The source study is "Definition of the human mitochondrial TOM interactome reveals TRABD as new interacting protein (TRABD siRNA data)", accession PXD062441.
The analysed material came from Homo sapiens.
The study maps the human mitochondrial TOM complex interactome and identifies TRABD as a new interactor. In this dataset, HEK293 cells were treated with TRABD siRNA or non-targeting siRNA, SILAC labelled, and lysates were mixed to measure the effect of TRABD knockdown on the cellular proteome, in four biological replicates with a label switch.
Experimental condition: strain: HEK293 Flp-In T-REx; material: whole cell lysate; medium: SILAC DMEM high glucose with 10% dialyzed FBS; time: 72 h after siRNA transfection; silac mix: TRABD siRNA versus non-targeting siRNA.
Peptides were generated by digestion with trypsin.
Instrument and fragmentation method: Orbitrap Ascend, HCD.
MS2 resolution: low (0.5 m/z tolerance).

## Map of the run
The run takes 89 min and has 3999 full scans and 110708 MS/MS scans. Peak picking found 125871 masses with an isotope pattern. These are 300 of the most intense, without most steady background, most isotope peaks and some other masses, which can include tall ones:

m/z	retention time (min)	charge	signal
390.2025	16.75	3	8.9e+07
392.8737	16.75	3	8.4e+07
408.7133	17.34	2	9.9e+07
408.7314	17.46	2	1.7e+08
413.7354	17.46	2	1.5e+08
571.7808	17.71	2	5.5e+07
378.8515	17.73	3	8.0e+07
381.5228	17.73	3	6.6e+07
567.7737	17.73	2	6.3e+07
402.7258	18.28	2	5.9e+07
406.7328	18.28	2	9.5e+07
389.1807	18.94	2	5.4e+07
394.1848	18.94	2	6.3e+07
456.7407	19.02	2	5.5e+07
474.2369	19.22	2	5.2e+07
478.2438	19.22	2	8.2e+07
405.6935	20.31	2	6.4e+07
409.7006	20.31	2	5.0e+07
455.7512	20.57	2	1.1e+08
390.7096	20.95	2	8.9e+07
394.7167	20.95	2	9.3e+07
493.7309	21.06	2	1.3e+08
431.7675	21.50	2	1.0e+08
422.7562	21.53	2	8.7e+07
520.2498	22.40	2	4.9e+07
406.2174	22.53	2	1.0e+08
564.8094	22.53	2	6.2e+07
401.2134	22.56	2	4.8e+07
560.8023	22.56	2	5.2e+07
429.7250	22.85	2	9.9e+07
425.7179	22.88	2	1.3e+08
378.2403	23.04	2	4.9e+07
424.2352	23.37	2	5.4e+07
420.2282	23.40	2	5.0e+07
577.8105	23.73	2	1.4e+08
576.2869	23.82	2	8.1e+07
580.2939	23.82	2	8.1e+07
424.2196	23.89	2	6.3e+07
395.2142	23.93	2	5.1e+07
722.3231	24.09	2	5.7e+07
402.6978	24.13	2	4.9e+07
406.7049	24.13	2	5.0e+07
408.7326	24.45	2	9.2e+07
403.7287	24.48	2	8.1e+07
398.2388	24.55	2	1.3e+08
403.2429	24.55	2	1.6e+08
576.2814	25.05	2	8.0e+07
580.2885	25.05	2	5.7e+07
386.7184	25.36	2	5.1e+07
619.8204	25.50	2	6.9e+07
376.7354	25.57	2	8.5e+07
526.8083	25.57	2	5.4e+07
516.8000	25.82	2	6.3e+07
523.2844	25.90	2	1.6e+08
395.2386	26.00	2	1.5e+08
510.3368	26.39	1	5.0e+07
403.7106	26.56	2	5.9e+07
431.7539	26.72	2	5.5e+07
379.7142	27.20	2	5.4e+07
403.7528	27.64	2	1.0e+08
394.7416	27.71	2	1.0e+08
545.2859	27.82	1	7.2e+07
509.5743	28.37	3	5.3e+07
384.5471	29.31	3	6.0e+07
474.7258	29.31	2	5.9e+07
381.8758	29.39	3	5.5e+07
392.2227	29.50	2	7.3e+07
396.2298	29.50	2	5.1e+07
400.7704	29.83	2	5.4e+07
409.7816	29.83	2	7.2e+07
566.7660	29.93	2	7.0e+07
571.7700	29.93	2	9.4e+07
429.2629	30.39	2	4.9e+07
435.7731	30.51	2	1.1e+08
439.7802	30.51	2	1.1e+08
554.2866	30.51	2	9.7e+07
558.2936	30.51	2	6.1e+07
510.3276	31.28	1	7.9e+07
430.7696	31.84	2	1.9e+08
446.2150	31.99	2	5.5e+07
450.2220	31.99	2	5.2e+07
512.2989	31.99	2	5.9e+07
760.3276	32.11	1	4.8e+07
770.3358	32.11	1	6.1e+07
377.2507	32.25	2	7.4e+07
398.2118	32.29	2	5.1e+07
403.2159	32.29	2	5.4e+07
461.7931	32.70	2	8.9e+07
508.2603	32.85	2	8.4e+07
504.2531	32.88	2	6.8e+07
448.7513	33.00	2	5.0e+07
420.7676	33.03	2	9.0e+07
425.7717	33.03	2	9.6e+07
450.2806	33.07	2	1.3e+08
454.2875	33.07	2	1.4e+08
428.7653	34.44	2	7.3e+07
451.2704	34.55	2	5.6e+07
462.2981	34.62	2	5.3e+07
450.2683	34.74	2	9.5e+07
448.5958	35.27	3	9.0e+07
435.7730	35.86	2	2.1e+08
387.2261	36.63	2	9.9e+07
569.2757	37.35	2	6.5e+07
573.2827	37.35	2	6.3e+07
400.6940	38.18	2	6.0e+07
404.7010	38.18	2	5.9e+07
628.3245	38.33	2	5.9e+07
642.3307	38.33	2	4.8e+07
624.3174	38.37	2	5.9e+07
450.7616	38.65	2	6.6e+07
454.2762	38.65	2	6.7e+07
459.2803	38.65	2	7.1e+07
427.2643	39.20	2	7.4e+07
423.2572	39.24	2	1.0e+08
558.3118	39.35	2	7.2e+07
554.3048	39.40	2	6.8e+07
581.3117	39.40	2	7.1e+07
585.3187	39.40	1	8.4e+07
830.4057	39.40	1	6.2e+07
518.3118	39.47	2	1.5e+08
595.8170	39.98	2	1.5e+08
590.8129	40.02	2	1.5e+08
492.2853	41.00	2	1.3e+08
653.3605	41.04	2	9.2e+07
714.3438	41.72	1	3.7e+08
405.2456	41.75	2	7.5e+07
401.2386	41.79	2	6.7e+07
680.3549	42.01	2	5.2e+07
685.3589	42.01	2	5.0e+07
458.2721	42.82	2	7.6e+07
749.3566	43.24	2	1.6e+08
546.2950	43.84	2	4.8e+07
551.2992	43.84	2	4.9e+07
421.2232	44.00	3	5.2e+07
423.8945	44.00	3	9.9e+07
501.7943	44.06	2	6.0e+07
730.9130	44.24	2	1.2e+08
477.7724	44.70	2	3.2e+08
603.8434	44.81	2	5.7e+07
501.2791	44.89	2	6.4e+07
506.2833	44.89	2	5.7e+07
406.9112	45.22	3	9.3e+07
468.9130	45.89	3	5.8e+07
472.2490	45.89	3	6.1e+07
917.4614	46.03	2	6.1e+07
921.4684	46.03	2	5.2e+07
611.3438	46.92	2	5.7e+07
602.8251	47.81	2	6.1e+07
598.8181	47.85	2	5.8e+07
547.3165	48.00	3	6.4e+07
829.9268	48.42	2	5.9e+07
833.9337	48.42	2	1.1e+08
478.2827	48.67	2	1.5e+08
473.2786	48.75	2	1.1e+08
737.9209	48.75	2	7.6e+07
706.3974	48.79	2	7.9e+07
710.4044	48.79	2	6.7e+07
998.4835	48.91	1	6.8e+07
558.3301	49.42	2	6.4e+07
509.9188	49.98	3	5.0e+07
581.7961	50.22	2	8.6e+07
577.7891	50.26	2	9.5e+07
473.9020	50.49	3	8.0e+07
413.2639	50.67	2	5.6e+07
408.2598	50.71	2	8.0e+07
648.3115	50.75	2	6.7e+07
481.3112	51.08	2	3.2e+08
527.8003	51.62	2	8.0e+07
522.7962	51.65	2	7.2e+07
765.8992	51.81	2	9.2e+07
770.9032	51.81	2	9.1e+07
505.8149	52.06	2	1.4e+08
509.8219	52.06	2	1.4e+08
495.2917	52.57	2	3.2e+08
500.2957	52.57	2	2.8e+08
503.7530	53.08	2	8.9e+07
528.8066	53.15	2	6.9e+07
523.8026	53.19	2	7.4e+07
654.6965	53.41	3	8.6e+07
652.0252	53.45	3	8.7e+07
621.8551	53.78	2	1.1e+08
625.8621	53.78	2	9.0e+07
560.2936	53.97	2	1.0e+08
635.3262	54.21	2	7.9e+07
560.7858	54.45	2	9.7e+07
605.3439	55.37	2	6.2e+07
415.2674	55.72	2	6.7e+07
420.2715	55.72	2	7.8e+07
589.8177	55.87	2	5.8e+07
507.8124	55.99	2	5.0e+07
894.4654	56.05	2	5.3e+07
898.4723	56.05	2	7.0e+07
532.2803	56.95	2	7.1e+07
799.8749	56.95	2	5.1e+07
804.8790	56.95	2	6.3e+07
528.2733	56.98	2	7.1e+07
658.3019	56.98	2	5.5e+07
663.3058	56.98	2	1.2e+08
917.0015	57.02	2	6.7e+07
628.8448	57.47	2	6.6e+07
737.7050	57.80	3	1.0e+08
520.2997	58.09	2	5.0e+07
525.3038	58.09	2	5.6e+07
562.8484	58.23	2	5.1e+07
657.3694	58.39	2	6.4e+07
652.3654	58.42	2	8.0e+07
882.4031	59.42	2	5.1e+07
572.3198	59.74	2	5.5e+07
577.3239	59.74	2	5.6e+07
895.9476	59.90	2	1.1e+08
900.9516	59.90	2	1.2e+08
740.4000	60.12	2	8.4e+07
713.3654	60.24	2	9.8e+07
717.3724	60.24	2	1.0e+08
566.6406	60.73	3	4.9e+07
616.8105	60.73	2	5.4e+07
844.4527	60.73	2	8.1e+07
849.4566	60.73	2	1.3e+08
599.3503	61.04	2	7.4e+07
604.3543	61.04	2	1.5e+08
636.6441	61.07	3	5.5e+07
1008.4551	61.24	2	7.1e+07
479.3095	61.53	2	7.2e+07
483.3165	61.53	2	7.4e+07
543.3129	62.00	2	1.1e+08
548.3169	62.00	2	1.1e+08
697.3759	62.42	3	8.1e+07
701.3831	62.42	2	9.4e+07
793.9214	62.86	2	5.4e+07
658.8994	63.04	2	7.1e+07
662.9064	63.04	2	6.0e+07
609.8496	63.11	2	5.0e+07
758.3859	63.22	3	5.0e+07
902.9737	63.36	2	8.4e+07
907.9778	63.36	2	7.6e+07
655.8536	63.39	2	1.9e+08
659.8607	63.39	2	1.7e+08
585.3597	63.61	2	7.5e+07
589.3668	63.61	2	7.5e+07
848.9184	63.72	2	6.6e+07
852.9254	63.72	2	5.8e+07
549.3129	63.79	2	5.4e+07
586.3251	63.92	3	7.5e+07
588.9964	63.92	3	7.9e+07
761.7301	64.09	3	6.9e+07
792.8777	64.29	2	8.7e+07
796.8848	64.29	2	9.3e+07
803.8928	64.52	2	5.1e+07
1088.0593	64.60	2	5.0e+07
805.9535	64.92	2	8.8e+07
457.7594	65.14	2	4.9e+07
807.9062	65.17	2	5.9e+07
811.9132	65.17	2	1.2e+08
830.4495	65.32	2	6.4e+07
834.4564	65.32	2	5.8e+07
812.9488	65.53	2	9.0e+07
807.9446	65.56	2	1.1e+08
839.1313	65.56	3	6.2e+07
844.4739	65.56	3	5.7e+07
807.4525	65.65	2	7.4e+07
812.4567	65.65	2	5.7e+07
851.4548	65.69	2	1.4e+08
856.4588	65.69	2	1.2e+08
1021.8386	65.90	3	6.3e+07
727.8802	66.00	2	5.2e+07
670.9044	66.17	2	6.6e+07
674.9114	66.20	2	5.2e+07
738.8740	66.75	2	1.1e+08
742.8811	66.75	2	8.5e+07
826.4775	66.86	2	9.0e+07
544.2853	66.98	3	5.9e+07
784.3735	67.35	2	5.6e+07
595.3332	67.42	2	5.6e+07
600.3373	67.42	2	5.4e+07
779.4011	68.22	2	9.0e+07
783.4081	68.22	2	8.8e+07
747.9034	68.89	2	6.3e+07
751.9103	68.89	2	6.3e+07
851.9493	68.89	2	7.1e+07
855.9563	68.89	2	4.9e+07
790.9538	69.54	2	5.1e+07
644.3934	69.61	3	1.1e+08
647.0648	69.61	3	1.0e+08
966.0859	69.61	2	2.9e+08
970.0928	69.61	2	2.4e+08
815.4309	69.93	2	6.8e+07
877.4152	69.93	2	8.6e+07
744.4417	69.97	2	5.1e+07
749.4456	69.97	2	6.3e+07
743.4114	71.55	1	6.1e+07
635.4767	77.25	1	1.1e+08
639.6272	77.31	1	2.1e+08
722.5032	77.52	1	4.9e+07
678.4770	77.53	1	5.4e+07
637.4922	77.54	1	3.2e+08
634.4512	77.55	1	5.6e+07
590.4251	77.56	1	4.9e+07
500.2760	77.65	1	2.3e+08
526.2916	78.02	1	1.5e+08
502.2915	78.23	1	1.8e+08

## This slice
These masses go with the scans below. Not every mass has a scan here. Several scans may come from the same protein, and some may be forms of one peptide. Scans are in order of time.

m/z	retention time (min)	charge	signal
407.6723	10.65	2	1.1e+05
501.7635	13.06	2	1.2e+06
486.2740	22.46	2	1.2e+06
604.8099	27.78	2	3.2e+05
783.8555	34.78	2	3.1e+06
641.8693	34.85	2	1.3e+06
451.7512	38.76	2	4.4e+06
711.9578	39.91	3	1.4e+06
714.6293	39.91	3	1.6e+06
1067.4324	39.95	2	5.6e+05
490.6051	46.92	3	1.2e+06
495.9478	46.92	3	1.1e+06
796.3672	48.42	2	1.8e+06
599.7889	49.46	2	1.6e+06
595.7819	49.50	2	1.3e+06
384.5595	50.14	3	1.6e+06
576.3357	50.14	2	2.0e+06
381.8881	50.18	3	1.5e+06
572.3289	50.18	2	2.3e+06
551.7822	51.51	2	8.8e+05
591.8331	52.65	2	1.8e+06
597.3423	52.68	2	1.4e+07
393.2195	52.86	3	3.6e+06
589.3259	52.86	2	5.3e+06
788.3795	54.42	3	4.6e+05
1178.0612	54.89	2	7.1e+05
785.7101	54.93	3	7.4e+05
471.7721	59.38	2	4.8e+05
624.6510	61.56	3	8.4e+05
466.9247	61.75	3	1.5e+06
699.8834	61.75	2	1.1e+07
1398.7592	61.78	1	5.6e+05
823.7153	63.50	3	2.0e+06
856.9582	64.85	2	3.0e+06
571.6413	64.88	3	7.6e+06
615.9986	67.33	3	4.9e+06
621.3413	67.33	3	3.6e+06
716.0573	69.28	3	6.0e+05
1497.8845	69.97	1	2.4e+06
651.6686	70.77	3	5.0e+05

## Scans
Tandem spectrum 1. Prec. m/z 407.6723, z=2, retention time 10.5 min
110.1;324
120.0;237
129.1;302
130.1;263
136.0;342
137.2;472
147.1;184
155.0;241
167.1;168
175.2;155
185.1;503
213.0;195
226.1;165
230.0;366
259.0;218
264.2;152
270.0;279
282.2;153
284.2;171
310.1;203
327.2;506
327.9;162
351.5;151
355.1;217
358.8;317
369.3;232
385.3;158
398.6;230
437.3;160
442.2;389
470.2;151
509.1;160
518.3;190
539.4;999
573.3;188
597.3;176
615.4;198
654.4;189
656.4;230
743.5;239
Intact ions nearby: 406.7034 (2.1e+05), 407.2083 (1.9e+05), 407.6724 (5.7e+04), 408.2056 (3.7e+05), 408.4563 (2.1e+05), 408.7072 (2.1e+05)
Hits:
1) C[+57.0215]DPDAAR[+10.0083] [99%]
Source protein: Inorganic pyrophosphatase (PPA1, Q15181)
Interpreted peaks:
- y5, 539.4
- y3, 327.2
- y1, 185.1
- y4, 442.2
- parent-18^2, 398.6
- b3-18, 355.1
- y6, 654.4
- y1-18, 167.1
- y6^2, 327.9
- b4-18, 470.2

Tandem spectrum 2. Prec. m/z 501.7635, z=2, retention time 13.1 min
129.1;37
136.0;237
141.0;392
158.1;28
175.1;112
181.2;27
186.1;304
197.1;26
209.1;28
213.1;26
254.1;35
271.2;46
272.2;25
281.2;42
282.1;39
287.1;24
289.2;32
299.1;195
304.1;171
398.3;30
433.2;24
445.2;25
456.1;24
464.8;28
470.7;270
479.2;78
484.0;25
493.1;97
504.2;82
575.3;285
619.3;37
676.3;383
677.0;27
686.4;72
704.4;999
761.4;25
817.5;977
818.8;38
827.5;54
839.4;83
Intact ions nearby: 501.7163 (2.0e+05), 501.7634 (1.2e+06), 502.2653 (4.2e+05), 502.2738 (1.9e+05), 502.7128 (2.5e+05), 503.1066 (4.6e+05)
Hits:
1) [+57.0215]-KLEAAEER [55%]
2) K[+57.0215]LEAAEER [30%]
Same sequence; the site is what is uncertain.
Source protein: Stathmin (STMN1, P16949) (or a close relative)
Interpreted peaks for the leading candidate:
- y6, 704.4
- y7, 817.5
- b1, 186.1
- y5, 575.3
- b2, 299.1
- y2, 304.1
- y1, 175.1
- y4, 504.2
- y6-18, 686.4
- a2, 271.2
- b2-18, 281.2
- y2-17, 287.1
- y3, 433.2

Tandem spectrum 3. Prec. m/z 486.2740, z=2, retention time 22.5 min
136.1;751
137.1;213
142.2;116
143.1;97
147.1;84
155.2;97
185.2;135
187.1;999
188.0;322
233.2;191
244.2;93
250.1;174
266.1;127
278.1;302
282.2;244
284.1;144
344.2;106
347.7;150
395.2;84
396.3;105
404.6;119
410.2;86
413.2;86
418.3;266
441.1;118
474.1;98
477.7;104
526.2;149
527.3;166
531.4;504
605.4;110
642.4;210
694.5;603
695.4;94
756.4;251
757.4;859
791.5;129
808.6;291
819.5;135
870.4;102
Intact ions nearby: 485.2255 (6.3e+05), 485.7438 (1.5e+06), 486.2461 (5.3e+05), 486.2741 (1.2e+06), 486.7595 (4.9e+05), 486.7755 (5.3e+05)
Hits:
1) YNYLK[+8.0142]PR[+10.0083] [99%]
Source protein: ATP synthase F(0) complex subunit e, mitochondrial (ATP5ME, P56385)
Interpreted peaks:
- y5, 694.5
- y4, 531.4
- b2, 278.1
- y6, 808.6
- y3, 418.3
- y2, 282.2
- a2, 250.1
- y5^2, 347.7
- y1, 185.2
- y6-17, 791.5
- y4^2, 266.1
- b3, 441.1
- y5 M+1, 695.4
- a3, 413.2

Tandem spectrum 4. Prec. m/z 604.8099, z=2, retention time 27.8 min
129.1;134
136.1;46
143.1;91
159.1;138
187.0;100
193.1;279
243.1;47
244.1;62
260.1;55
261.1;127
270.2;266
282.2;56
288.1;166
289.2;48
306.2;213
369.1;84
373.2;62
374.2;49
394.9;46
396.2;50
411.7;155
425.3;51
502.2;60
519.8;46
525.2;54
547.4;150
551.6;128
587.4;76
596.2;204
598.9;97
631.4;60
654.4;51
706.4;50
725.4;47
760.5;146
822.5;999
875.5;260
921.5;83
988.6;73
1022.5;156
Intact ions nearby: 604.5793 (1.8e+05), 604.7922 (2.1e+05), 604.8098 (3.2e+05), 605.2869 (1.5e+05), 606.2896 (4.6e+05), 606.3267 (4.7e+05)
Hits:
1) SVTVPEAENPR[+10.0083] [99%]
Source protein: Zinc finger CCCH domain-containing protein 11A (ZC3H11A, O75152) (or a close relative)
Interpreted peaks:
- y7, 822.5
- b3-18, 270.2
- b3, 288.1
- y9, 1022.5
- y7^2, 411.7
- a2, 159.1
- b2, 187.0
- b4-18, 369.1
- y8, 921.5
- y2, 282.2
- a3, 260.1
- y4, 525.2
- y3, 396.2
- y6, 725.4

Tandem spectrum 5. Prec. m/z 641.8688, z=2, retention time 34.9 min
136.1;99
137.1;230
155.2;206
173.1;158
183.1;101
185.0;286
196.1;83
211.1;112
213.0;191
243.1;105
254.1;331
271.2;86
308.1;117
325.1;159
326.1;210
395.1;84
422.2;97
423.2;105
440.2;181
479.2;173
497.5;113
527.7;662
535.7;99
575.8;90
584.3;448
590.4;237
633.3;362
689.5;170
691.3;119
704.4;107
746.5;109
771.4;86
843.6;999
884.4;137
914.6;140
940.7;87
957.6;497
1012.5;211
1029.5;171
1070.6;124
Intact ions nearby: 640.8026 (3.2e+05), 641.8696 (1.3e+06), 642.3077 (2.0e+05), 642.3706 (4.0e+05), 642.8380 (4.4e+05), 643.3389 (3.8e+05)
Hits:
1) DPLNPIK[+8.0142]QDVK[+8.0142] [99%]
Source protein: Inorganic pyrophosphatase (PPA1, Q15181)
Interpreted peaks:
- y7, 843.6
- y8, 957.6
- y10^2, 584.3
- y2, 254.1
- a2, 185.0
- y1-18, 137.1
- b9-17, 1012.5
- b3, 326.1
- y1, 155.2
- b2, 213.0
- b4, 440.2
- y4-18 or y8^2, 479.2
- b9, 1029.5
- b8, 914.6
- y9, 1070.6
- b3-18, 308.1
- y4, 497.5
- y6, 746.5
- b4-17, 423.2
- y9^2, 535.7
- b4-18 or y7^2, 422.2

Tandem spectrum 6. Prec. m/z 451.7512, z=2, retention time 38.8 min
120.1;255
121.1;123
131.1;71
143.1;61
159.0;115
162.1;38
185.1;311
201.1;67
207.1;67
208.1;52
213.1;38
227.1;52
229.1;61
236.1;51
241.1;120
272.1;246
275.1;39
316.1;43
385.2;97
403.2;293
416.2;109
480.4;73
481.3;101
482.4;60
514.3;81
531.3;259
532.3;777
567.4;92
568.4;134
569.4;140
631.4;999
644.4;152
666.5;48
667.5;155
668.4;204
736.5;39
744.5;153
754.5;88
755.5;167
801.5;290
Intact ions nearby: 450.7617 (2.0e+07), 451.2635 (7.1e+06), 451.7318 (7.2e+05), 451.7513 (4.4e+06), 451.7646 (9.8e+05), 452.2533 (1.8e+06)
Hits:
1) TGLVEFAR[+10.0083] [99%]
Source protein: Bifunctional purine biosynthesis protein ATIC (ATIC, P31939)
Interpreted peaks:
- y5, 631.4
- y4, 532.3
- y1, 185.1
- y3, 403.2
- y7, 801.5
- imm. F, 120.1
- b3, 272.1
- y6, 744.5
- b2, 159.0
- y3-18, 385.2
- y4-18, 514.3
- a2, 131.1

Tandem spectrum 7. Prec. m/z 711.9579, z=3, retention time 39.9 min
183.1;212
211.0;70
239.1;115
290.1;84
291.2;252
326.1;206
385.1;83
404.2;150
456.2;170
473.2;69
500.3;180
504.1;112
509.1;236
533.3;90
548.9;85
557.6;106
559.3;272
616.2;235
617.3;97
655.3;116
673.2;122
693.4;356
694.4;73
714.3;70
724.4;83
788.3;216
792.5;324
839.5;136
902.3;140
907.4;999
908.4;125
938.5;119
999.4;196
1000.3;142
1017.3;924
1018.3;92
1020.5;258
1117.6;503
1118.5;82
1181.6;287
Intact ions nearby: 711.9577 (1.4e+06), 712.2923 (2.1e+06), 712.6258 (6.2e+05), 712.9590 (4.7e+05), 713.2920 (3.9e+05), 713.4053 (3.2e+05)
Hits:
1) HTGC[+57.0215]C[+57.0215]GDNDPIDVC[+57.0215]EIGSK [99%]
Source protein: Inorganic pyrophosphatase (PPA1, Q15181)
Interpreted peaks:
- y8, 907.4
- b9, 1017.3
- y10, 1117.6
- y6, 693.4
- y7, 792.5
- y10^2, 559.3
- y9, 1020.5
- y3, 291.2
- b9^2, 509.1
- b5, 616.2
- b7, 788.3
- b9-18 or y18^2, 999.4
- b9-18^2, 500.3
- b4, 456.2
- y4, 404.2
- b8, 902.3
- y8 M+1, 908.4
- b6, 673.2
- b6-18, 655.3
- b2, 239.1
- b10^2, 557.6
- b5 M+1, 617.3
- b9 M+1, 1018.3
- y5, 533.3
- b10-18^2, 548.9
- y10 M+1, 1118.5
- y6 M+1, 694.4
- a2, 211.0

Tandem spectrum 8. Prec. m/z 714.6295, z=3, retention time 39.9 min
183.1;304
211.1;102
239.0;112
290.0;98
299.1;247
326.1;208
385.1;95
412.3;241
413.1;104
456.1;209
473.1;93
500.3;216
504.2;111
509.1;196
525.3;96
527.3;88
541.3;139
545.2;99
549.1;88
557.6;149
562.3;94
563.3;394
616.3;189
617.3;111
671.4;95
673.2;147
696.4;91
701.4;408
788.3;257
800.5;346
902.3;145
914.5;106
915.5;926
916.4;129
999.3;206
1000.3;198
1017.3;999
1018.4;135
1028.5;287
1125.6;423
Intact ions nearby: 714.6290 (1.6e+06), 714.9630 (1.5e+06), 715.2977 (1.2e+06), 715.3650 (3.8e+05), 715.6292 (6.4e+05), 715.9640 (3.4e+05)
Compared with scan 7, the neutral mass is about 8.01 Da heavier. Recurring here: scan 7's b4, b5, b6, b7, b8, b9, b9^2 and b10^2. Shifted by that mass: that scan's y3 to 299.1, y4 to 412.3, y5 to 541.3, y6 to 701.4, y7 to 800.5.
Hits:
1) HTGC[+57.0215]C[+57.0215]GDNDPIDVC[+57.0215]EIGSK[+8.0142] [99%]
Source protein: Inorganic pyrophosphatase (PPA1, Q15181)
Interpreted peaks:
- b9, 1017.3
- y8, 915.5
- y10, 1125.6
- y6, 701.4
- y10^2, 563.3
- y7, 800.5
- y9, 1028.5
- b7, 788.3
- y3, 299.1
- y4, 412.3
- b9-18^2, 500.3
- b4, 456.1
- b9-18, 999.3
- b9^2, 509.1
- b5, 616.3
- b10^2, 557.6
- b6, 673.2
- b8, 902.3
- y5, 541.3
- b9 M+1, 1018.4
- y8 M+1, 916.4
- b2, 239.0
- a2, 211.1

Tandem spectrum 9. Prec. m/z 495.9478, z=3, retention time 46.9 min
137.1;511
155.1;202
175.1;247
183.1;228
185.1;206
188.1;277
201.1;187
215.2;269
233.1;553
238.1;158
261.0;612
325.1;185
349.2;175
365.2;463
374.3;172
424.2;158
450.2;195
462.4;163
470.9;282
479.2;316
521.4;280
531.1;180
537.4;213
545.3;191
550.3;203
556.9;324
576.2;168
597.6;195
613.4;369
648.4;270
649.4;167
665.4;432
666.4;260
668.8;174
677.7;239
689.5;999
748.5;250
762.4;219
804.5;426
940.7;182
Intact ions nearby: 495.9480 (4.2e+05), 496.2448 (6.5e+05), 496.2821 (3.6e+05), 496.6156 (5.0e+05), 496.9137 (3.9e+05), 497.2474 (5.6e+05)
Hits:
1) MEIATK[+8.0142]DPLNPIK[+8.0142] [99%]
Source protein: Inorganic pyrophosphatase (PPA1, Q15181)
Interpreted peaks:
- y6, 689.5
- b2, 261.0
- a2, 233.1
- y1-18, 137.1
- y3, 365.2
- y7, 804.5
- y11^2, 613.4
- y10^2, 556.9
- y4, 479.2
- y8^2, 470.9
- y9^2, 521.4
- y3^2, 183.1
- y1, 155.1
- y8, 940.7
- b3, 374.3

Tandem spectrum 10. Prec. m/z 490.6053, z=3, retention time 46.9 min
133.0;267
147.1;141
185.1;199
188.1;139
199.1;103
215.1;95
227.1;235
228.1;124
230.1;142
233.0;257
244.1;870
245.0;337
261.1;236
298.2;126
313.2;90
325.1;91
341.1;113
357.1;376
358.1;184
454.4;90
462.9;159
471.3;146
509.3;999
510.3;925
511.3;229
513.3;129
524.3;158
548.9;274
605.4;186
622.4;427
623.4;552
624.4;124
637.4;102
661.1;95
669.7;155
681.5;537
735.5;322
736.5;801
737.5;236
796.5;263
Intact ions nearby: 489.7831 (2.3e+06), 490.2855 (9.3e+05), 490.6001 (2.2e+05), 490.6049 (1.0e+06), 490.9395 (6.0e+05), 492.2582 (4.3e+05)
Relative to scan 9, the neutral mass is about 16.03 Da lighter. Recurring here: scan 9's b2. Moved by the same mass, divided by the ion's charge: scan 9's y8^2 to 462.9, y9^2 to 513.3, y11^2 to 605.4.
Hits:
1) MEIATKDPLNPIK [99%]
Source protein: Inorganic pyrophosphatase (PPA1, Q15181)
Interpreted peaks:
- y6, 681.5
- y3, 357.1
- y7, 796.5
- a2, 233.0
- b2, 261.1
- y11^2, 605.4
- y8^2, 462.9
- y4, 471.3
- y1, 147.1
- y9^2, 513.3
- y6^2, 341.1

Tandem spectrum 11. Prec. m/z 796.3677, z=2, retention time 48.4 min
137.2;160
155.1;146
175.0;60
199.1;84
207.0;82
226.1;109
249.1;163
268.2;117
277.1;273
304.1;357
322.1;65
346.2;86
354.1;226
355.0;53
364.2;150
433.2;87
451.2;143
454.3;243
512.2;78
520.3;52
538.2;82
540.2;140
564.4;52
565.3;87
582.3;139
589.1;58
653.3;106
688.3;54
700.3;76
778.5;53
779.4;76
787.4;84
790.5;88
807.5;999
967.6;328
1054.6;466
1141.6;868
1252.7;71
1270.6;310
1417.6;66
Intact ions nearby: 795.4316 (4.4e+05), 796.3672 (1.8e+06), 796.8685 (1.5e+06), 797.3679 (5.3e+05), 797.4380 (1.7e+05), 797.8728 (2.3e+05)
Hits:
1) SSFESSC[+57.0215]PQQWIK[+8.0142] [99%]
Source protein: Cytochrome c oxidase assembly factor 6 homolog (COA6, Q5JTJ3)
Interpreted peaks:
- y6, 807.5
- y9, 1141.6
- y8, 1054.6
- b3-18, 304.1
- y7, 967.6
- y10, 1270.6
- y3, 454.3
- y1-18, 137.2
- y1, 155.1
- b4, 451.2
- y4, 582.3
- y2, 268.2
- y6-17, 790.5
- y4-17, 565.3
- b4-18, 433.2
- parent-18^2, 787.4
- b5, 538.2
- y11-18^2, 700.3
- y10-18, 1252.7
- y11, 1417.6
- b3, 322.1
- b2, 175.0
- b5-18, 520.3
- y4-18, 564.4

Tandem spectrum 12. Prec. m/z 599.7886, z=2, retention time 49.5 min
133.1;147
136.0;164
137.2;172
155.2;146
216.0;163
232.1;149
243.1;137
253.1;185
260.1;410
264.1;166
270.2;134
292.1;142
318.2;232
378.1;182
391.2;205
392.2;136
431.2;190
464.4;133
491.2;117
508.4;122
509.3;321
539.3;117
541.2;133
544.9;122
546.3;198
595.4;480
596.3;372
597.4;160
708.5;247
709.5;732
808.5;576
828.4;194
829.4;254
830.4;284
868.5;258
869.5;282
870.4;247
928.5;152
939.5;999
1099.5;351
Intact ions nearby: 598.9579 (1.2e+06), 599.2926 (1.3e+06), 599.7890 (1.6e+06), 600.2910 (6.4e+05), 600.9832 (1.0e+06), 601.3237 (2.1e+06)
Hits:
1) VC[+57.0215]MVYDLYK[+8.0142] [99%]
Source protein: Bifunctional purine biosynthesis protein ATIC (ATIC, P31939)
Interpreted peaks:
- y7, 939.5
- y5, 709.5
- y6, 808.5
- b2, 260.1
- y8, 1099.5
- y2, 318.2
- b3, 391.2
- y4, 546.3
- y3, 431.2
- y1-18, 137.2
- imm. Y, 136.0
- a2, 232.1
- y1, 155.2

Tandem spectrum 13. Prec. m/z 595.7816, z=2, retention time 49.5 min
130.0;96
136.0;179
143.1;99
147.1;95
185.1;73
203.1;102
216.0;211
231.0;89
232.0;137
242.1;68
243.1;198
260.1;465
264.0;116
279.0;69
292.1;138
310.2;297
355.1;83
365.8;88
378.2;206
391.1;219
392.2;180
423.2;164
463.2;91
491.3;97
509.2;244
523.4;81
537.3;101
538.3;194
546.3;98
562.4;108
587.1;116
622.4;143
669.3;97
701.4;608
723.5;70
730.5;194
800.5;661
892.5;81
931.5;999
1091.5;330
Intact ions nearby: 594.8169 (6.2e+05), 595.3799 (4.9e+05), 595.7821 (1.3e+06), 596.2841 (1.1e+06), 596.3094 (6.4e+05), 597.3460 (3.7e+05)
Compared with scan 12, the neutral mass is about 8.01 Da lighter. The peaks in common include that scan's b2 and b3. Shifted by that mass: scan 12's y1 to 147.1, y2 to 310.2, y3 to 423.2, y4 to 538.3, y5 to 701.4.
Hits:
1) VC[+57.0215]MVYDLYK [99%]
Source protein: Bifunctional purine biosynthesis protein ATIC (ATIC, P31939)
Interpreted peaks:
- y7, 931.5
- y6, 800.5
- y5, 701.4
- b2, 260.1
- y8, 1091.5
- y2, 310.2
- b3, 391.1
- b2-17, 243.1
- y4, 538.3
- imm. Y, 136.0
- y3, 423.2
- y2-18, 292.1
- a2, 232.0
- parent-18^2, 587.1
- y8-18^2, 537.3
- y8^2, 546.3
- y1-17, 130.0
- y1, 147.1
- b2-18, 242.1

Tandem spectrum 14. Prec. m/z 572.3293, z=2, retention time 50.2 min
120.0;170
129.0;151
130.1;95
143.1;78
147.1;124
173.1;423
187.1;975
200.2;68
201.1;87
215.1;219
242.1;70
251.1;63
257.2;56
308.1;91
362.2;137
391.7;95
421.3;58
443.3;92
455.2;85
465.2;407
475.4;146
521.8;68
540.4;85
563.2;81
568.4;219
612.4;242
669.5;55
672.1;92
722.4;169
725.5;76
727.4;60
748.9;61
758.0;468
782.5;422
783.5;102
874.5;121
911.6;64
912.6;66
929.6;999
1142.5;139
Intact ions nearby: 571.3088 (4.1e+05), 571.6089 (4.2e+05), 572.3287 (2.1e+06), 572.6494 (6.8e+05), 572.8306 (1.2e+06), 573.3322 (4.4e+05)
Hits:
1) TLFGLHLSQK [99%]
Source protein: Bifunctional purine biosynthesis protein ATIC (ATIC, P31939)
Interpreted peaks:
- y8, 929.6
- a2, 187.1
- y7, 782.5
- y8^2, 465.2
- y5, 612.4
- b2, 215.1
- imm. F, 120.0
- y1-18, 129.0
- y4, 475.4
- y3 or b3, 362.2
- y1, 147.1
- y7 M+1, 783.5
- y7^2 or b7^2, 391.7
- parent-18^2, 563.2
- y6, 725.5
- y9^2, 521.8
- y8-17, 912.6
- y8-18, 911.6
- y2-18, 257.2
- b6, 669.5

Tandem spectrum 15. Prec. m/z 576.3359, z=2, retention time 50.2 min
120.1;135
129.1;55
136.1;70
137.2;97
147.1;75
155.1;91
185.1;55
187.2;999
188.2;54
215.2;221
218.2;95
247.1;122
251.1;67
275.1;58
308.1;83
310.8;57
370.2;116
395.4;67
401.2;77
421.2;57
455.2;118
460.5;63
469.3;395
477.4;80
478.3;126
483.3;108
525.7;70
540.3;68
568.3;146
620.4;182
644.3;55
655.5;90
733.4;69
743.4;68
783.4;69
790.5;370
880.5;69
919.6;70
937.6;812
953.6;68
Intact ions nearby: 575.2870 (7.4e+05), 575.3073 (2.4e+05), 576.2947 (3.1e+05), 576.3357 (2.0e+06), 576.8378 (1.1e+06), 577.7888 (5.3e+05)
Compared with scan 14, the neutral mass is about 8.01 Da heavier. The peaks in common include scan 14's b2. Shifted by that mass: that scan's y1 to 155.1, y4 to 483.3, y5 to 620.4, y6 to 733.4, y7 to 790.5.
Hits:
1) TLFGLHLSQK[+8.0142] [99%]
Source protein: Bifunctional purine biosynthesis protein ATIC (ATIC, P31939)
Interpreted peaks:
- a2, 187.2
- y8, 937.6
- y8^2, 469.3
- y7, 790.5
- b2, 215.2
- y5, 620.4
- imm. F, 120.1
- y3, 370.2
- y4, 483.3
- y1-18, 137.2
- y1, 155.1
- b4-18, 401.2
- y8-18, 919.6
- y6, 733.4
- y5^2, 310.8

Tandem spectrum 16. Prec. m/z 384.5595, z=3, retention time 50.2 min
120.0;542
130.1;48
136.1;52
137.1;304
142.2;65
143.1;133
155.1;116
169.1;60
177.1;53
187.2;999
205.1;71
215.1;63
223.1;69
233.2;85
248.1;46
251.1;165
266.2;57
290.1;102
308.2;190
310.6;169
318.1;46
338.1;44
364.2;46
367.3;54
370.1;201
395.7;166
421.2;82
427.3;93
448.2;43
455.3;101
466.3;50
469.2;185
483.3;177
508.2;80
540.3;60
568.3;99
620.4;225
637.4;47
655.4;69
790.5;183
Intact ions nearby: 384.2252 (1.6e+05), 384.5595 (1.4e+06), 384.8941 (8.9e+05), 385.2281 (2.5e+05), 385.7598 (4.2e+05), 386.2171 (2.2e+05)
The same neutral mass as scan 15, in a different charge state and at about the same time. Recurring here: that scan's b2, y1, y3, y4, y5, y5^2, y7 and y8^2.
Hits:
1) TLFGLHLSQK[+8.0142] [99%]
Source protein: Bifunctional purine biosynthesis protein ATIC (ATIC, P31939)
Interpreted peaks:
- a2, 187.2
- imm. F, 120.0
- y1-18, 137.1
- y5, 620.4
- y3, 370.1
- y8^2, 469.2
- y7, 790.5
- y4, 483.3
- y5^2, 310.6
- y7^2, 395.7
- y1, 155.1
- y2^2, 142.2
- b2, 215.1
- y2-17, 266.2
- y6^2, 367.3
- y4-17, 466.3

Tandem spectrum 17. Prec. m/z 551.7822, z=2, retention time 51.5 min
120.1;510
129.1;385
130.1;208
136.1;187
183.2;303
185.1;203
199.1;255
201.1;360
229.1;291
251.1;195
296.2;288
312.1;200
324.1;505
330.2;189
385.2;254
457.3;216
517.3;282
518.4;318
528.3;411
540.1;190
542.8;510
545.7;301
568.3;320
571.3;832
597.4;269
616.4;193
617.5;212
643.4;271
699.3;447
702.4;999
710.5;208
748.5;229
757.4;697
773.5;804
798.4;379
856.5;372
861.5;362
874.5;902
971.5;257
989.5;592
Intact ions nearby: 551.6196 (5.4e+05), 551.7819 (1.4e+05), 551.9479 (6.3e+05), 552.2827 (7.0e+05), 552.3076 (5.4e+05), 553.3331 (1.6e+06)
Hits:
1) LDTAMWLSR[+10.0083] [99%]
Source protein: Transmembrane protein 33 (TMEM33, P57088)
Interpreted peaks:
- y5, 702.4
- y7, 874.5
- y4, 571.3
- y6, 773.5
- y8, 989.5
- parent-18^2, 542.8
- a2, 201.1
- b2, 229.1
- y8-18, 971.5
- y3, 385.2
- y1, 185.1
- b3-18, 312.1
- b3, 330.2

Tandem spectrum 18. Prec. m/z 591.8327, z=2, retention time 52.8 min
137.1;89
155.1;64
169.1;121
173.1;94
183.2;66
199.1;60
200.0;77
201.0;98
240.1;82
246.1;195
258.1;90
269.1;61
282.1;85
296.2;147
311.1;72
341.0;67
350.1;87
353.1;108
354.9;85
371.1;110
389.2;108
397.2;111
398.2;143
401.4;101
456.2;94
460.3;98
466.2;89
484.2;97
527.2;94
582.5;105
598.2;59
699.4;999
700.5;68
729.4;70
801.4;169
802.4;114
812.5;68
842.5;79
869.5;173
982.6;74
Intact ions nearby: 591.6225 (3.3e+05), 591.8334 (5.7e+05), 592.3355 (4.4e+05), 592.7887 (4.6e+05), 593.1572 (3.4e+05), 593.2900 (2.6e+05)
Hits:
1) EALGIPAAASFK[+8.0142] [99%]
Source protein: Bifunctional purine biosynthesis protein ATIC (ATIC, P31939)
Interpreted peaks:
- y7, 699.4
- y9, 869.5
- b3-18, 296.2
- b4, 371.1
- b4-18, 353.1
- y3, 389.2
- b2, 201.0
- y4, 460.3
- b5, 484.2
- a2, 173.1
- y11^2, 527.2
- a5, 456.2
- b5-18, 466.2
- y1-18, 137.1
- y7^2, 350.1
- y10, 982.6
- y8, 812.5
- y7 M+1, 700.5
- b2-18, 183.2
- y1, 155.1

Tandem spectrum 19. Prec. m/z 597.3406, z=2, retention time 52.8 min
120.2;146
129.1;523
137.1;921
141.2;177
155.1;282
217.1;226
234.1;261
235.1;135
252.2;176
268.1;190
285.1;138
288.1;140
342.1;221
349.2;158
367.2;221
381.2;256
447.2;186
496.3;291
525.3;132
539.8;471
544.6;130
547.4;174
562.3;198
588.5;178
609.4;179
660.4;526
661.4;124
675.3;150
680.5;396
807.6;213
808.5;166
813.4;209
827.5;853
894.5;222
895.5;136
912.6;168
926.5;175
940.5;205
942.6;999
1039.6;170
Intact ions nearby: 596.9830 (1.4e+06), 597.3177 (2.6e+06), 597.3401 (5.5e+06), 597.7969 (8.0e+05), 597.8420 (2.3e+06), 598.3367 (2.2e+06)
Hits:
1) DK[+8.0142]DFAIDIIK[+8.0142] [99%]
Source protein: Inorganic pyrophosphatase (PPA1, Q15181)
Interpreted peaks:
- y8, 942.6
- y1-18, 137.1
- y7, 827.5
- y9^2, 539.8
- y6, 680.5
- y4, 496.3
- y1, 155.1
- b2-18, 234.1
- y3, 381.2
- b3, 367.2
- b7, 813.4
- y2, 268.1
- y5, 609.4
- parent-18^2, 588.5
- b2, 252.2
- b8, 926.5
- b9, 1039.6
- b3-18, 349.2
- imm. F, 120.2

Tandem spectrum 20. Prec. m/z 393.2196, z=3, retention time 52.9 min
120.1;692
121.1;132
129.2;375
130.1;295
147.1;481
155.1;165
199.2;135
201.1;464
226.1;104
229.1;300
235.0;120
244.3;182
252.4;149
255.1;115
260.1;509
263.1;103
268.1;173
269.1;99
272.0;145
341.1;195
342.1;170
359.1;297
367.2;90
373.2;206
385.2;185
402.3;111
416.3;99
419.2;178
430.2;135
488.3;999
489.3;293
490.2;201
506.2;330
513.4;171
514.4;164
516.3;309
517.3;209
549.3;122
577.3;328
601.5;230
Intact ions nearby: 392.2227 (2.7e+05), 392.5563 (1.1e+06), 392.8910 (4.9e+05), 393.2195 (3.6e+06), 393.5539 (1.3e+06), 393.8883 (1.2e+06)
Hits:
1) DKDFAIDIIK [99%]
Source protein: Inorganic pyrophosphatase (PPA1, Q15181)
Interpreted peaks:
- y4, 488.3
- imm. F, 120.1
- y2, 260.1
- y1, 147.1
- y1-18, 129.2
- b4, 506.2
- b5, 577.3
- b9^2, 516.3
- b3, 359.1
- y4 M+1, 489.3
- y5, 601.5
- y3, 373.2
- b3-18, 341.1
- b2-18, 226.1

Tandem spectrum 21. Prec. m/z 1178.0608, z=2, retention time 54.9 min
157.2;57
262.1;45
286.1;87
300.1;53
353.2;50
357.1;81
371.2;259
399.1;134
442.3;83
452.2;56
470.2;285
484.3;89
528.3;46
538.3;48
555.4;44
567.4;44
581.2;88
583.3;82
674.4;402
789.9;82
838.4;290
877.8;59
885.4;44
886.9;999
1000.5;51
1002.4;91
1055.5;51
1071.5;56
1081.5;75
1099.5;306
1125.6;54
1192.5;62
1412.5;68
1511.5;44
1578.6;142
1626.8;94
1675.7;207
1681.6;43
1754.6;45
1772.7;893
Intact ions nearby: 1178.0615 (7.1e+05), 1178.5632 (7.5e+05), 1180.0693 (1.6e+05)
Hits:
1) AIVDALPPPC[+57.0215]ESAC[+57.0215]TVPTDVDK [90%]
Source protein: Inorganic pyrophosphatase (PPA1, Q15181)
Interpreted peaks:
- y16^2, 886.9
- y16, 1772.7
- y6, 674.4
- y15^2, 838.4
- b5, 470.2
- a4, 371.2
- y15, 1675.7
- y14, 1578.6
- b4, 399.1
- a5, 442.3
- b6, 583.3
- y14^2, 789.9
- y11, 1192.5
- y16-18^2, 877.8
- a2, 157.2
- b5-18, 452.2
- y16-18, 1754.6
- y2, 262.1
- a6, 555.4
- b16, 1681.6

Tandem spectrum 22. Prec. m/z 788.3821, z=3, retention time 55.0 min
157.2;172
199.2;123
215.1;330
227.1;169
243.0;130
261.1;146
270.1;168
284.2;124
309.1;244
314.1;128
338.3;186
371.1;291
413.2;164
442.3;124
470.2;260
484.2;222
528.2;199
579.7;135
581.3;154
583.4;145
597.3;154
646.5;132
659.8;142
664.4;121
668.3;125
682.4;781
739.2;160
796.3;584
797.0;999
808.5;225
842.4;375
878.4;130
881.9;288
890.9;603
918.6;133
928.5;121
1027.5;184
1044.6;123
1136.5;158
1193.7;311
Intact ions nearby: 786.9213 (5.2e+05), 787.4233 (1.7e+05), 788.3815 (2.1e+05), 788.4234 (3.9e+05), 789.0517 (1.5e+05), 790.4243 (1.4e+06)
Compared with scan 21, this peptide measures about 8.02 Da heavier. The peaks in common include scan 21's b5 and b6. Moved by the same mass, divided by the ion's charge: that scan's y2 to 270.1, y6 to 682.4, y15^2 to 842.4, y16^2 to 890.9.
Hits:
1) AIVDALPPPC[+57.0215]ESAC[+57.0215]TVPTDVDK[+8.0142] [90%]
Source protein: Inorganic pyrophosphatase (PPA1, Q15181)
Interpreted peaks:
- y6, 682.4
- y16^2, 890.9
- y15^2, 842.4
- a4, 371.1
- b5, 470.2
- y4, 484.2
- a2, 157.2
- y2, 270.1
- b6, 583.4
- b3, 284.2
- y6-18, 664.4

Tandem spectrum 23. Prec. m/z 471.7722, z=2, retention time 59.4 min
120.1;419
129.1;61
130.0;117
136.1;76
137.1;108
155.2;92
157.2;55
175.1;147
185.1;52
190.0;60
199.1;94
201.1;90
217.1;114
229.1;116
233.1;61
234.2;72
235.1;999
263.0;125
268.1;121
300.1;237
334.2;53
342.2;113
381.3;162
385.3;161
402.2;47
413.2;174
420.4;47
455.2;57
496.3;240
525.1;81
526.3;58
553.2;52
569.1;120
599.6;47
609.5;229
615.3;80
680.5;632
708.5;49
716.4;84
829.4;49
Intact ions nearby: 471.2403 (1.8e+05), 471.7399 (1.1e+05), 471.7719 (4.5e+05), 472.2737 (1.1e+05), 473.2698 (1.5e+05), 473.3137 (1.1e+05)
Relative to scan 19, the neutral mass is about 251.14 Da lighter. The peaks in common include scan 19's y1, y2, y3, y4, y5 and y6.
Hits:
1) DFAIDIIK[+8.0142] [99%]
Source protein: Inorganic pyrophosphatase (PPA1, Q15181)
Interpreted peaks:
- a2, 235.1
- y6, 680.5
- imm. F, 120.1
- y4, 496.3
- y5, 609.5
- y3, 381.3
- b2, 263.0
- y2, 268.1
- y1-18, 137.1
- y1, 155.2
- b3, 334.2

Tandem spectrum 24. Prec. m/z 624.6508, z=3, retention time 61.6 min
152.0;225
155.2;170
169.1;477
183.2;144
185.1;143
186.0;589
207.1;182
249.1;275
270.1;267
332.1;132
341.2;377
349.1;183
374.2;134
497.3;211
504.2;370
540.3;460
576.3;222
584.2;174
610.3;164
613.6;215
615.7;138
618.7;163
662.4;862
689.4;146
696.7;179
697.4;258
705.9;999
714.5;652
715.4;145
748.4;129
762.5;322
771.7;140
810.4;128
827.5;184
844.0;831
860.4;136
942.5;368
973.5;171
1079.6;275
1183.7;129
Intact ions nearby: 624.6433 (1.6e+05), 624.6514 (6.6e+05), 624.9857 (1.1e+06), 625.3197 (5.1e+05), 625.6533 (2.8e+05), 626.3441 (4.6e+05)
Hits:
1) GQYISPFHDIPIYADK[+8.0142] [99%]
Source protein: Inorganic pyrophosphatase (PPA1, Q15181)
Interpreted peaks:
- y12^2, 705.9
- y11^2, 662.4
- y14^2, 844.0
- y6, 714.5
- b2, 186.0
- b2-17, 169.1
- y9^2, 540.3
- y3, 341.2
- y4, 504.2
- y8, 942.5
- y13^2, 762.5
- y9, 1079.6
- y2, 270.1
- y7, 827.5
- b3, 349.1
- y1, 155.2
- parent-18^3, 618.7
- y6 M+1, 715.4
- b3-17, 332.1
- y7-17, 810.4

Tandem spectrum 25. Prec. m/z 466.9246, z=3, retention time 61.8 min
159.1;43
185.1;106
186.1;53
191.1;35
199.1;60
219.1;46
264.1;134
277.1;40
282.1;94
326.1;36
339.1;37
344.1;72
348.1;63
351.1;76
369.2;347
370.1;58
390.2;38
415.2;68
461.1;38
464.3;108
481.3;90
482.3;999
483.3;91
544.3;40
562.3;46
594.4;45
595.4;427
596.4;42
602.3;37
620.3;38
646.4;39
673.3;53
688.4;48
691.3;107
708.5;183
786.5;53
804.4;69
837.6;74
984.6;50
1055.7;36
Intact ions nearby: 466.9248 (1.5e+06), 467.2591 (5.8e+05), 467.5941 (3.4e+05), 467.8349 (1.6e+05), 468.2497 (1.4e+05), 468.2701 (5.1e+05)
Hits:
1) ASGQAFELILSPR[+10.0083] [99%]
Source protein: Stathmin (STMN1, P16949)
Interpreted peaks:
- y4, 482.3
- y5, 595.4
- y3, 369.2
- y6, 708.5
- y2-18, 264.1
- y4-18, 464.3
- b7, 691.3
- y1, 185.1
- y2, 282.1
- y4 M+1, 483.3
- y3-18, 351.1
- y7, 837.6
- b4, 344.1
- b8, 804.4
- b5, 415.2
- y3 M+1, 370.1
- b7-18, 673.3
- b8-18, 786.5
- y8, 984.6
- b6, 562.3
- b2, 159.1
- y5 M+1, 596.4
- b6-18, 544.3
- b4-18, 326.1
- y9, 1055.7

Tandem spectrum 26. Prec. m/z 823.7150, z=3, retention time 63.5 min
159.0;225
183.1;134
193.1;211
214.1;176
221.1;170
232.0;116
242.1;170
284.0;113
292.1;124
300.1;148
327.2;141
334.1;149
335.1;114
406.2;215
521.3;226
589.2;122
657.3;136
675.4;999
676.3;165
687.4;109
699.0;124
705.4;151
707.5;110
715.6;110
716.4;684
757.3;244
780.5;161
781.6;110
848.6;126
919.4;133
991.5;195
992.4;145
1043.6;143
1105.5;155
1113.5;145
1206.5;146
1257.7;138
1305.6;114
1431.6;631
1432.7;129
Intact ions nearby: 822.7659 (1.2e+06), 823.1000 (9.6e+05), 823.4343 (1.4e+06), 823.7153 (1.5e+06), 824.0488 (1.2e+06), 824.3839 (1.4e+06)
Hits:
1) GYIWNYGAIPQTWEDPGHNDK[+8.0142] [90%]
Source protein: Inorganic pyrophosphatase (PPA1, Q15181)
Interpreted peaks:
- y6, 675.4
- y12^2, 716.4
- y12, 1431.6
- y4, 521.3
- imm. W, 159.0
- a2, 193.1
- b2, 221.1
- y6 M+1, 676.3
- y9, 1105.5
- b3, 334.1
- y10 or y20^2, 1206.5
- b18^2, 1043.6
- y6-18, 657.3
- y8, 919.4
- y12 M+1, 1432.7
- y12-18^2, 707.5

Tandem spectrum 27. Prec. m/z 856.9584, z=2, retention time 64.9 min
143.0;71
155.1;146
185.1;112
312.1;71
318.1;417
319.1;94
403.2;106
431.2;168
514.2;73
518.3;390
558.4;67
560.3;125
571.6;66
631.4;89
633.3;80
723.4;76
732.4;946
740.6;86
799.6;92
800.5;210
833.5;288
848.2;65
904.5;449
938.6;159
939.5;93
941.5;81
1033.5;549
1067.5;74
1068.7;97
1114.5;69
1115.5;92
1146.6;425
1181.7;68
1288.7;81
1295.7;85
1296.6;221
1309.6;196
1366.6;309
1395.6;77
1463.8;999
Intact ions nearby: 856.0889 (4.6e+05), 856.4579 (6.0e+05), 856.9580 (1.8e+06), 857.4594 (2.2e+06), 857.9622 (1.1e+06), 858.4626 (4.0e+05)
Hits:
1) LK[+8.0142]PGYLEATVDWFR[+10.0083] [99%]
Source protein: Inorganic pyrophosphatase (PPA1, Q15181)
Interpreted peaks:
- y12, 1463.8
- y5, 732.4
- y8, 1033.5
- y7, 904.5
- y9, 1146.6
- y3, 518.3
- y11, 1366.6
- y6, 833.5
- y13^2, 800.5
- y10, 1309.6
- y1, 185.1
- y4, 633.3
- y12-18^2, 723.4
- parent-18^2, 848.2

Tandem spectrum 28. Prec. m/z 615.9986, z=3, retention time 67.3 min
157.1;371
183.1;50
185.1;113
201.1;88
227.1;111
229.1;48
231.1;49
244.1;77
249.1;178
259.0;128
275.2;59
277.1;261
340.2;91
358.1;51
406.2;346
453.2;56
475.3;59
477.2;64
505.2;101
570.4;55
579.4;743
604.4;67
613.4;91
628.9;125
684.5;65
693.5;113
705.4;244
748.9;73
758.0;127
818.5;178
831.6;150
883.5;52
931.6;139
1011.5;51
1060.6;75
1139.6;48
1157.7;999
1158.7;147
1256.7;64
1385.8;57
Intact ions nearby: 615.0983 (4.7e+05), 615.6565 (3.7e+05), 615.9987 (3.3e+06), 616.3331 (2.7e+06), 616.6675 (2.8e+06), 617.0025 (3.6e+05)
Hits:
1) ALFEEVPELLTEAEKK [99%]
Source protein: Bifunctional purine biosynthesis protein ATIC (ATIC, P31939)
Interpreted peaks:
- y10, 1157.7
- y10^2, 579.4
- a2, 157.1
- y6, 705.4
- y7, 818.5
- y14^2, 831.6
- y10 M+1, 1158.7
- y8, 931.6
- y13^2, 758.0
- y11^2, 628.9
- y12^2, 693.5
- b2, 185.1
- y9, 1060.6
- y13-18^2, 748.9
- y5, 604.4
- y12-18^2, 684.5
- y11, 1256.7
- y4, 475.3
- y2, 275.2
- y12, 1385.8
- y10-18^2, 570.4
- b4^2, 231.1
- y10-18, 1139.6

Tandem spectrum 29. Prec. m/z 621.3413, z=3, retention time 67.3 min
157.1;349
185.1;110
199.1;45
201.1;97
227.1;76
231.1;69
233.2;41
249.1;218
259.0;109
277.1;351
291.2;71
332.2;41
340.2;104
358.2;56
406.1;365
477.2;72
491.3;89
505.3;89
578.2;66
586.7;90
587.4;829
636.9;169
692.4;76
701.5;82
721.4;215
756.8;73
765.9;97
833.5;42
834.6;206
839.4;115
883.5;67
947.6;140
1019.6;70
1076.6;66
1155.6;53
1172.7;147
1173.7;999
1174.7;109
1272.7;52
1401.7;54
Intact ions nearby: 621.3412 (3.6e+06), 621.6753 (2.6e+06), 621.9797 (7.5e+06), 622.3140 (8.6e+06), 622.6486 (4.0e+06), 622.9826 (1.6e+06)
Relative to scan 28, this peptide measures about 16.03 Da heavier. The peaks in common include scan 28's b2 and b4^2. Moved by the same mass: scan 28's y2 to 291.2, y4 to 491.3, y6 to 721.4, y7 to 834.6, y8 to 947.6.
Hits:
1) ALFEEVPELLTEAEK[+8.0142]K[+8.0142] [99%]
Source protein: Bifunctional purine biosynthesis protein ATIC (ATIC, P31939)
Interpreted peaks:
- y10, 1173.7
- y10^2, 587.4
- a2, 157.1
- y6, 721.4
- y7, 834.6
- y11^2, 636.9
- y8, 947.6
- y14^2, 839.4
- b2, 185.1
- y10 M+1, 1174.7
- y13^2, 765.9
- y4, 491.3
- y12^2, 701.5
- y12-18^2, 692.4
- y2, 291.2
- b4^2, 231.1
- y9, 1076.6
- y12, 1401.7
- y10-18, 1155.6
- y11, 1272.7
- b3, 332.2

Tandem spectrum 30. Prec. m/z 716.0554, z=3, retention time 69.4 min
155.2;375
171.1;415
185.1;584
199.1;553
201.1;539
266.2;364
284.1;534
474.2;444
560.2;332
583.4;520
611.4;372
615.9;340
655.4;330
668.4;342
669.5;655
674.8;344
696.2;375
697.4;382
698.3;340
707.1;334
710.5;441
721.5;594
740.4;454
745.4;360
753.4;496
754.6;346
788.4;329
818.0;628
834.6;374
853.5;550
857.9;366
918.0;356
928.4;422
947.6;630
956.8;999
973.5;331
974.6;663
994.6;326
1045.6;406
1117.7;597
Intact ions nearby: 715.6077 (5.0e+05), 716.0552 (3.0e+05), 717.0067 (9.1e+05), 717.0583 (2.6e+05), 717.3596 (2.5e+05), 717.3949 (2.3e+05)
Hits:
1) VVIEAC[+57.0215]DELGIILAHTNLR[+10.0083] [99%]
Source protein: Bifunctional purine biosynthesis protein ATIC (ATIC, P31939)
Interpreted peaks:
- y17^2, 974.6
- y8, 947.6
- y10, 1117.7
- y6, 721.5
- y1, 185.1
- b2, 199.1
- y15^2, 853.5
- a3, 284.1
- a2, 171.1
- y7, 834.6
- y16^2, 918.0
- y11^2, 615.9

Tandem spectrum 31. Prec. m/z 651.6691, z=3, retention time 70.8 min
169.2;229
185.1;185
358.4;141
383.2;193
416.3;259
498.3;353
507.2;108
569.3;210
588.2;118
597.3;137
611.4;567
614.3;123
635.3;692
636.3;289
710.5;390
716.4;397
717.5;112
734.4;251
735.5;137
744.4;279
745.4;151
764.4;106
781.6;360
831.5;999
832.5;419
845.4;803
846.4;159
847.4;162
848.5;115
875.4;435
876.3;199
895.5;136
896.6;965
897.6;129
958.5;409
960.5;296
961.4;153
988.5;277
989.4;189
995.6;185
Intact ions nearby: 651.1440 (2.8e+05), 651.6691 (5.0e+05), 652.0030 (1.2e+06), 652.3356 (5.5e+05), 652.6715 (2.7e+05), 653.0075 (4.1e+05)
Hits:
1) GHYTEGAELVDAVLDVVR[+10.0083] [99%]
Source protein: Tubulin beta-4A chain (TUBB4A, P04350) (or a close relative)
Interpreted peaks:
- y8, 896.6
- b8, 845.4
- y5, 611.4
- b9, 958.5
- b7, 716.4
- y6, 710.5
- y7, 781.6
- y4 or y9^2, 498.3
- y3, 383.2
- y9, 995.6
- y1, 185.1
- b8 M+1, 846.4
- y8 M+1, 897.6
- b5, 588.2
- b7 M+1, 717.5

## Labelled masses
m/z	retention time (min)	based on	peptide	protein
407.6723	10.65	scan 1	C[+57.0215]DPDAAR[+10.0083]	PPA1
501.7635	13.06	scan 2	[+57.0215]-KLEAAEER (site uncertain)	STMN1 (or a close relative)
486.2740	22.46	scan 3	YNYLK[+8.0142]PR[+10.0083]	ATP5ME
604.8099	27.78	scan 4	SVTVPEAENPR[+10.0083]	ZC3H11A (or a close relative)
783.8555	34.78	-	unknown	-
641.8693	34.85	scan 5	DPLNPIK[+8.0142]QDVK[+8.0142]	PPA1
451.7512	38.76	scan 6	TGLVEFAR[+10.0083]	ATIC
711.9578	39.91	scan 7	HTGC[+57.0215]C[+57.0215]GDNDPIDVC[+57.0215]EIGSK	PPA1
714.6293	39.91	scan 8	HTGC[+57.0215]C[+57.0215]GDNDPIDVC[+57.0215]EIGSK[+8.0142]	PPA1
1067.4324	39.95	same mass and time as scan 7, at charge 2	HTGC[+57.0215]C[+57.0215]GDNDPIDVC[+57.0215]EIGSK	PPA1
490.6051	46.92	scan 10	MEIATKDPLNPIK	PPA1
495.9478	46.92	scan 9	MEIATK[+8.0142]DPLNPIK[+8.0142]	PPA1
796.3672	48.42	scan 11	SSFESSC[+57.0215]PQQWIK[+8.0142]	COA6
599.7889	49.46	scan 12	VC[+57.0215]MVYDLYK[+8.0142]	ATIC
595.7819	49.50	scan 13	VC[+57.0215]MVYDLYK	ATIC
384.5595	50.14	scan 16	TLFGLHLSQK[+8.0142]	ATIC
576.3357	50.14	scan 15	TLFGLHLSQK[+8.0142]	ATIC
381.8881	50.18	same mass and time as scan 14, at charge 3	TLFGLHLSQK	ATIC
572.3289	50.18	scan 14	TLFGLHLSQK	ATIC
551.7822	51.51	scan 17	LDTAMWLSR[+10.0083]	TMEM33
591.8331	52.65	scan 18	EALGIPAAASFK[+8.0142]	ATIC
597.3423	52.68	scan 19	DK[+8.0142]DFAIDIIK[+8.0142]	PPA1
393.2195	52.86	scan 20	DKDFAIDIIK	PPA1
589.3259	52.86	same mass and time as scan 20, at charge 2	DKDFAIDIIK	PPA1
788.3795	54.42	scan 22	AIVDALPPPC[+57.0215]ESAC[+57.0215]TVPTDVDK[+8.0142]	PPA1
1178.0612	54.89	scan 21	AIVDALPPPC[+57.0215]ESAC[+57.0215]TVPTDVDK	PPA1
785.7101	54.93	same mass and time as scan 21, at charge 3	AIVDALPPPC[+57.0215]ESAC[+57.0215]TVPTDVDK	PPA1
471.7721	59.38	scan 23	DFAIDIIK[+8.0142]	PPA1
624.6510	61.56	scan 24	GQYISPFHDIPIYADK[+8.0142]	PPA1
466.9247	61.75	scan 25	ASGQAFELILSPR[+10.0083]	STMN1
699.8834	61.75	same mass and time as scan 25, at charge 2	ASGQAFELILSPR[+10.0083]	STMN1
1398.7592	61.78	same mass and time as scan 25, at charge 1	ASGQAFELILSPR[+10.0083]	STMN1
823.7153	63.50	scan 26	GYIWNYGAIPQTWEDPGHNDK[+8.0142]	PPA1
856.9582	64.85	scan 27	LK[+8.0142]PGYLEATVDWFR[+10.0083]	PPA1
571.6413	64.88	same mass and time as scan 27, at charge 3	LK[+8.0142]PGYLEATVDWFR[+10.0083]	PPA1
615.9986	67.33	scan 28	ALFEEVPELLTEAEKK	ATIC
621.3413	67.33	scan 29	ALFEEVPELLTEAEK[+8.0142]K[+8.0142]	ATIC
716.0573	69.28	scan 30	VVIEAC[+57.0215]DELGIILAHTNLR[+10.0083]	ATIC
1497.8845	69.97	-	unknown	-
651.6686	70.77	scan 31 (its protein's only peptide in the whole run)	GHYTEGAELVDAVLDVVR[+10.0083]	TUBB4A (or a close relative) (rests on one peptide)

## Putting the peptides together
- Scans 1, 5, 7, 8, 9, 10, 19, 20, 21, 22, 23, 24, 26 and 27: 10 peptides of Inorganic pyrophosphatase (PPA1, Q15181). These scans cover residues 26-41, 58-74, 89-128, 178-191, 212-221 and 254-282 of its 289 residues.
- Scans 2 and 25: 2 peptides of Stathmin (STMN1, P16949). These scans cover residues 15-27 and 53-60 of its 149 residues. 1 of the peptides could also come from a close relative.
- Scans 6, 12, 13, 14, 15, 16, 18, 28, 29 and 30: 6 peptides of Bifunctional purine biosynthesis protein ATIC (ATIC, P31939). These scans cover residues 15-22, 255-266, 286-294, 380-389, 510-525 and 570-588 of its 592 residues.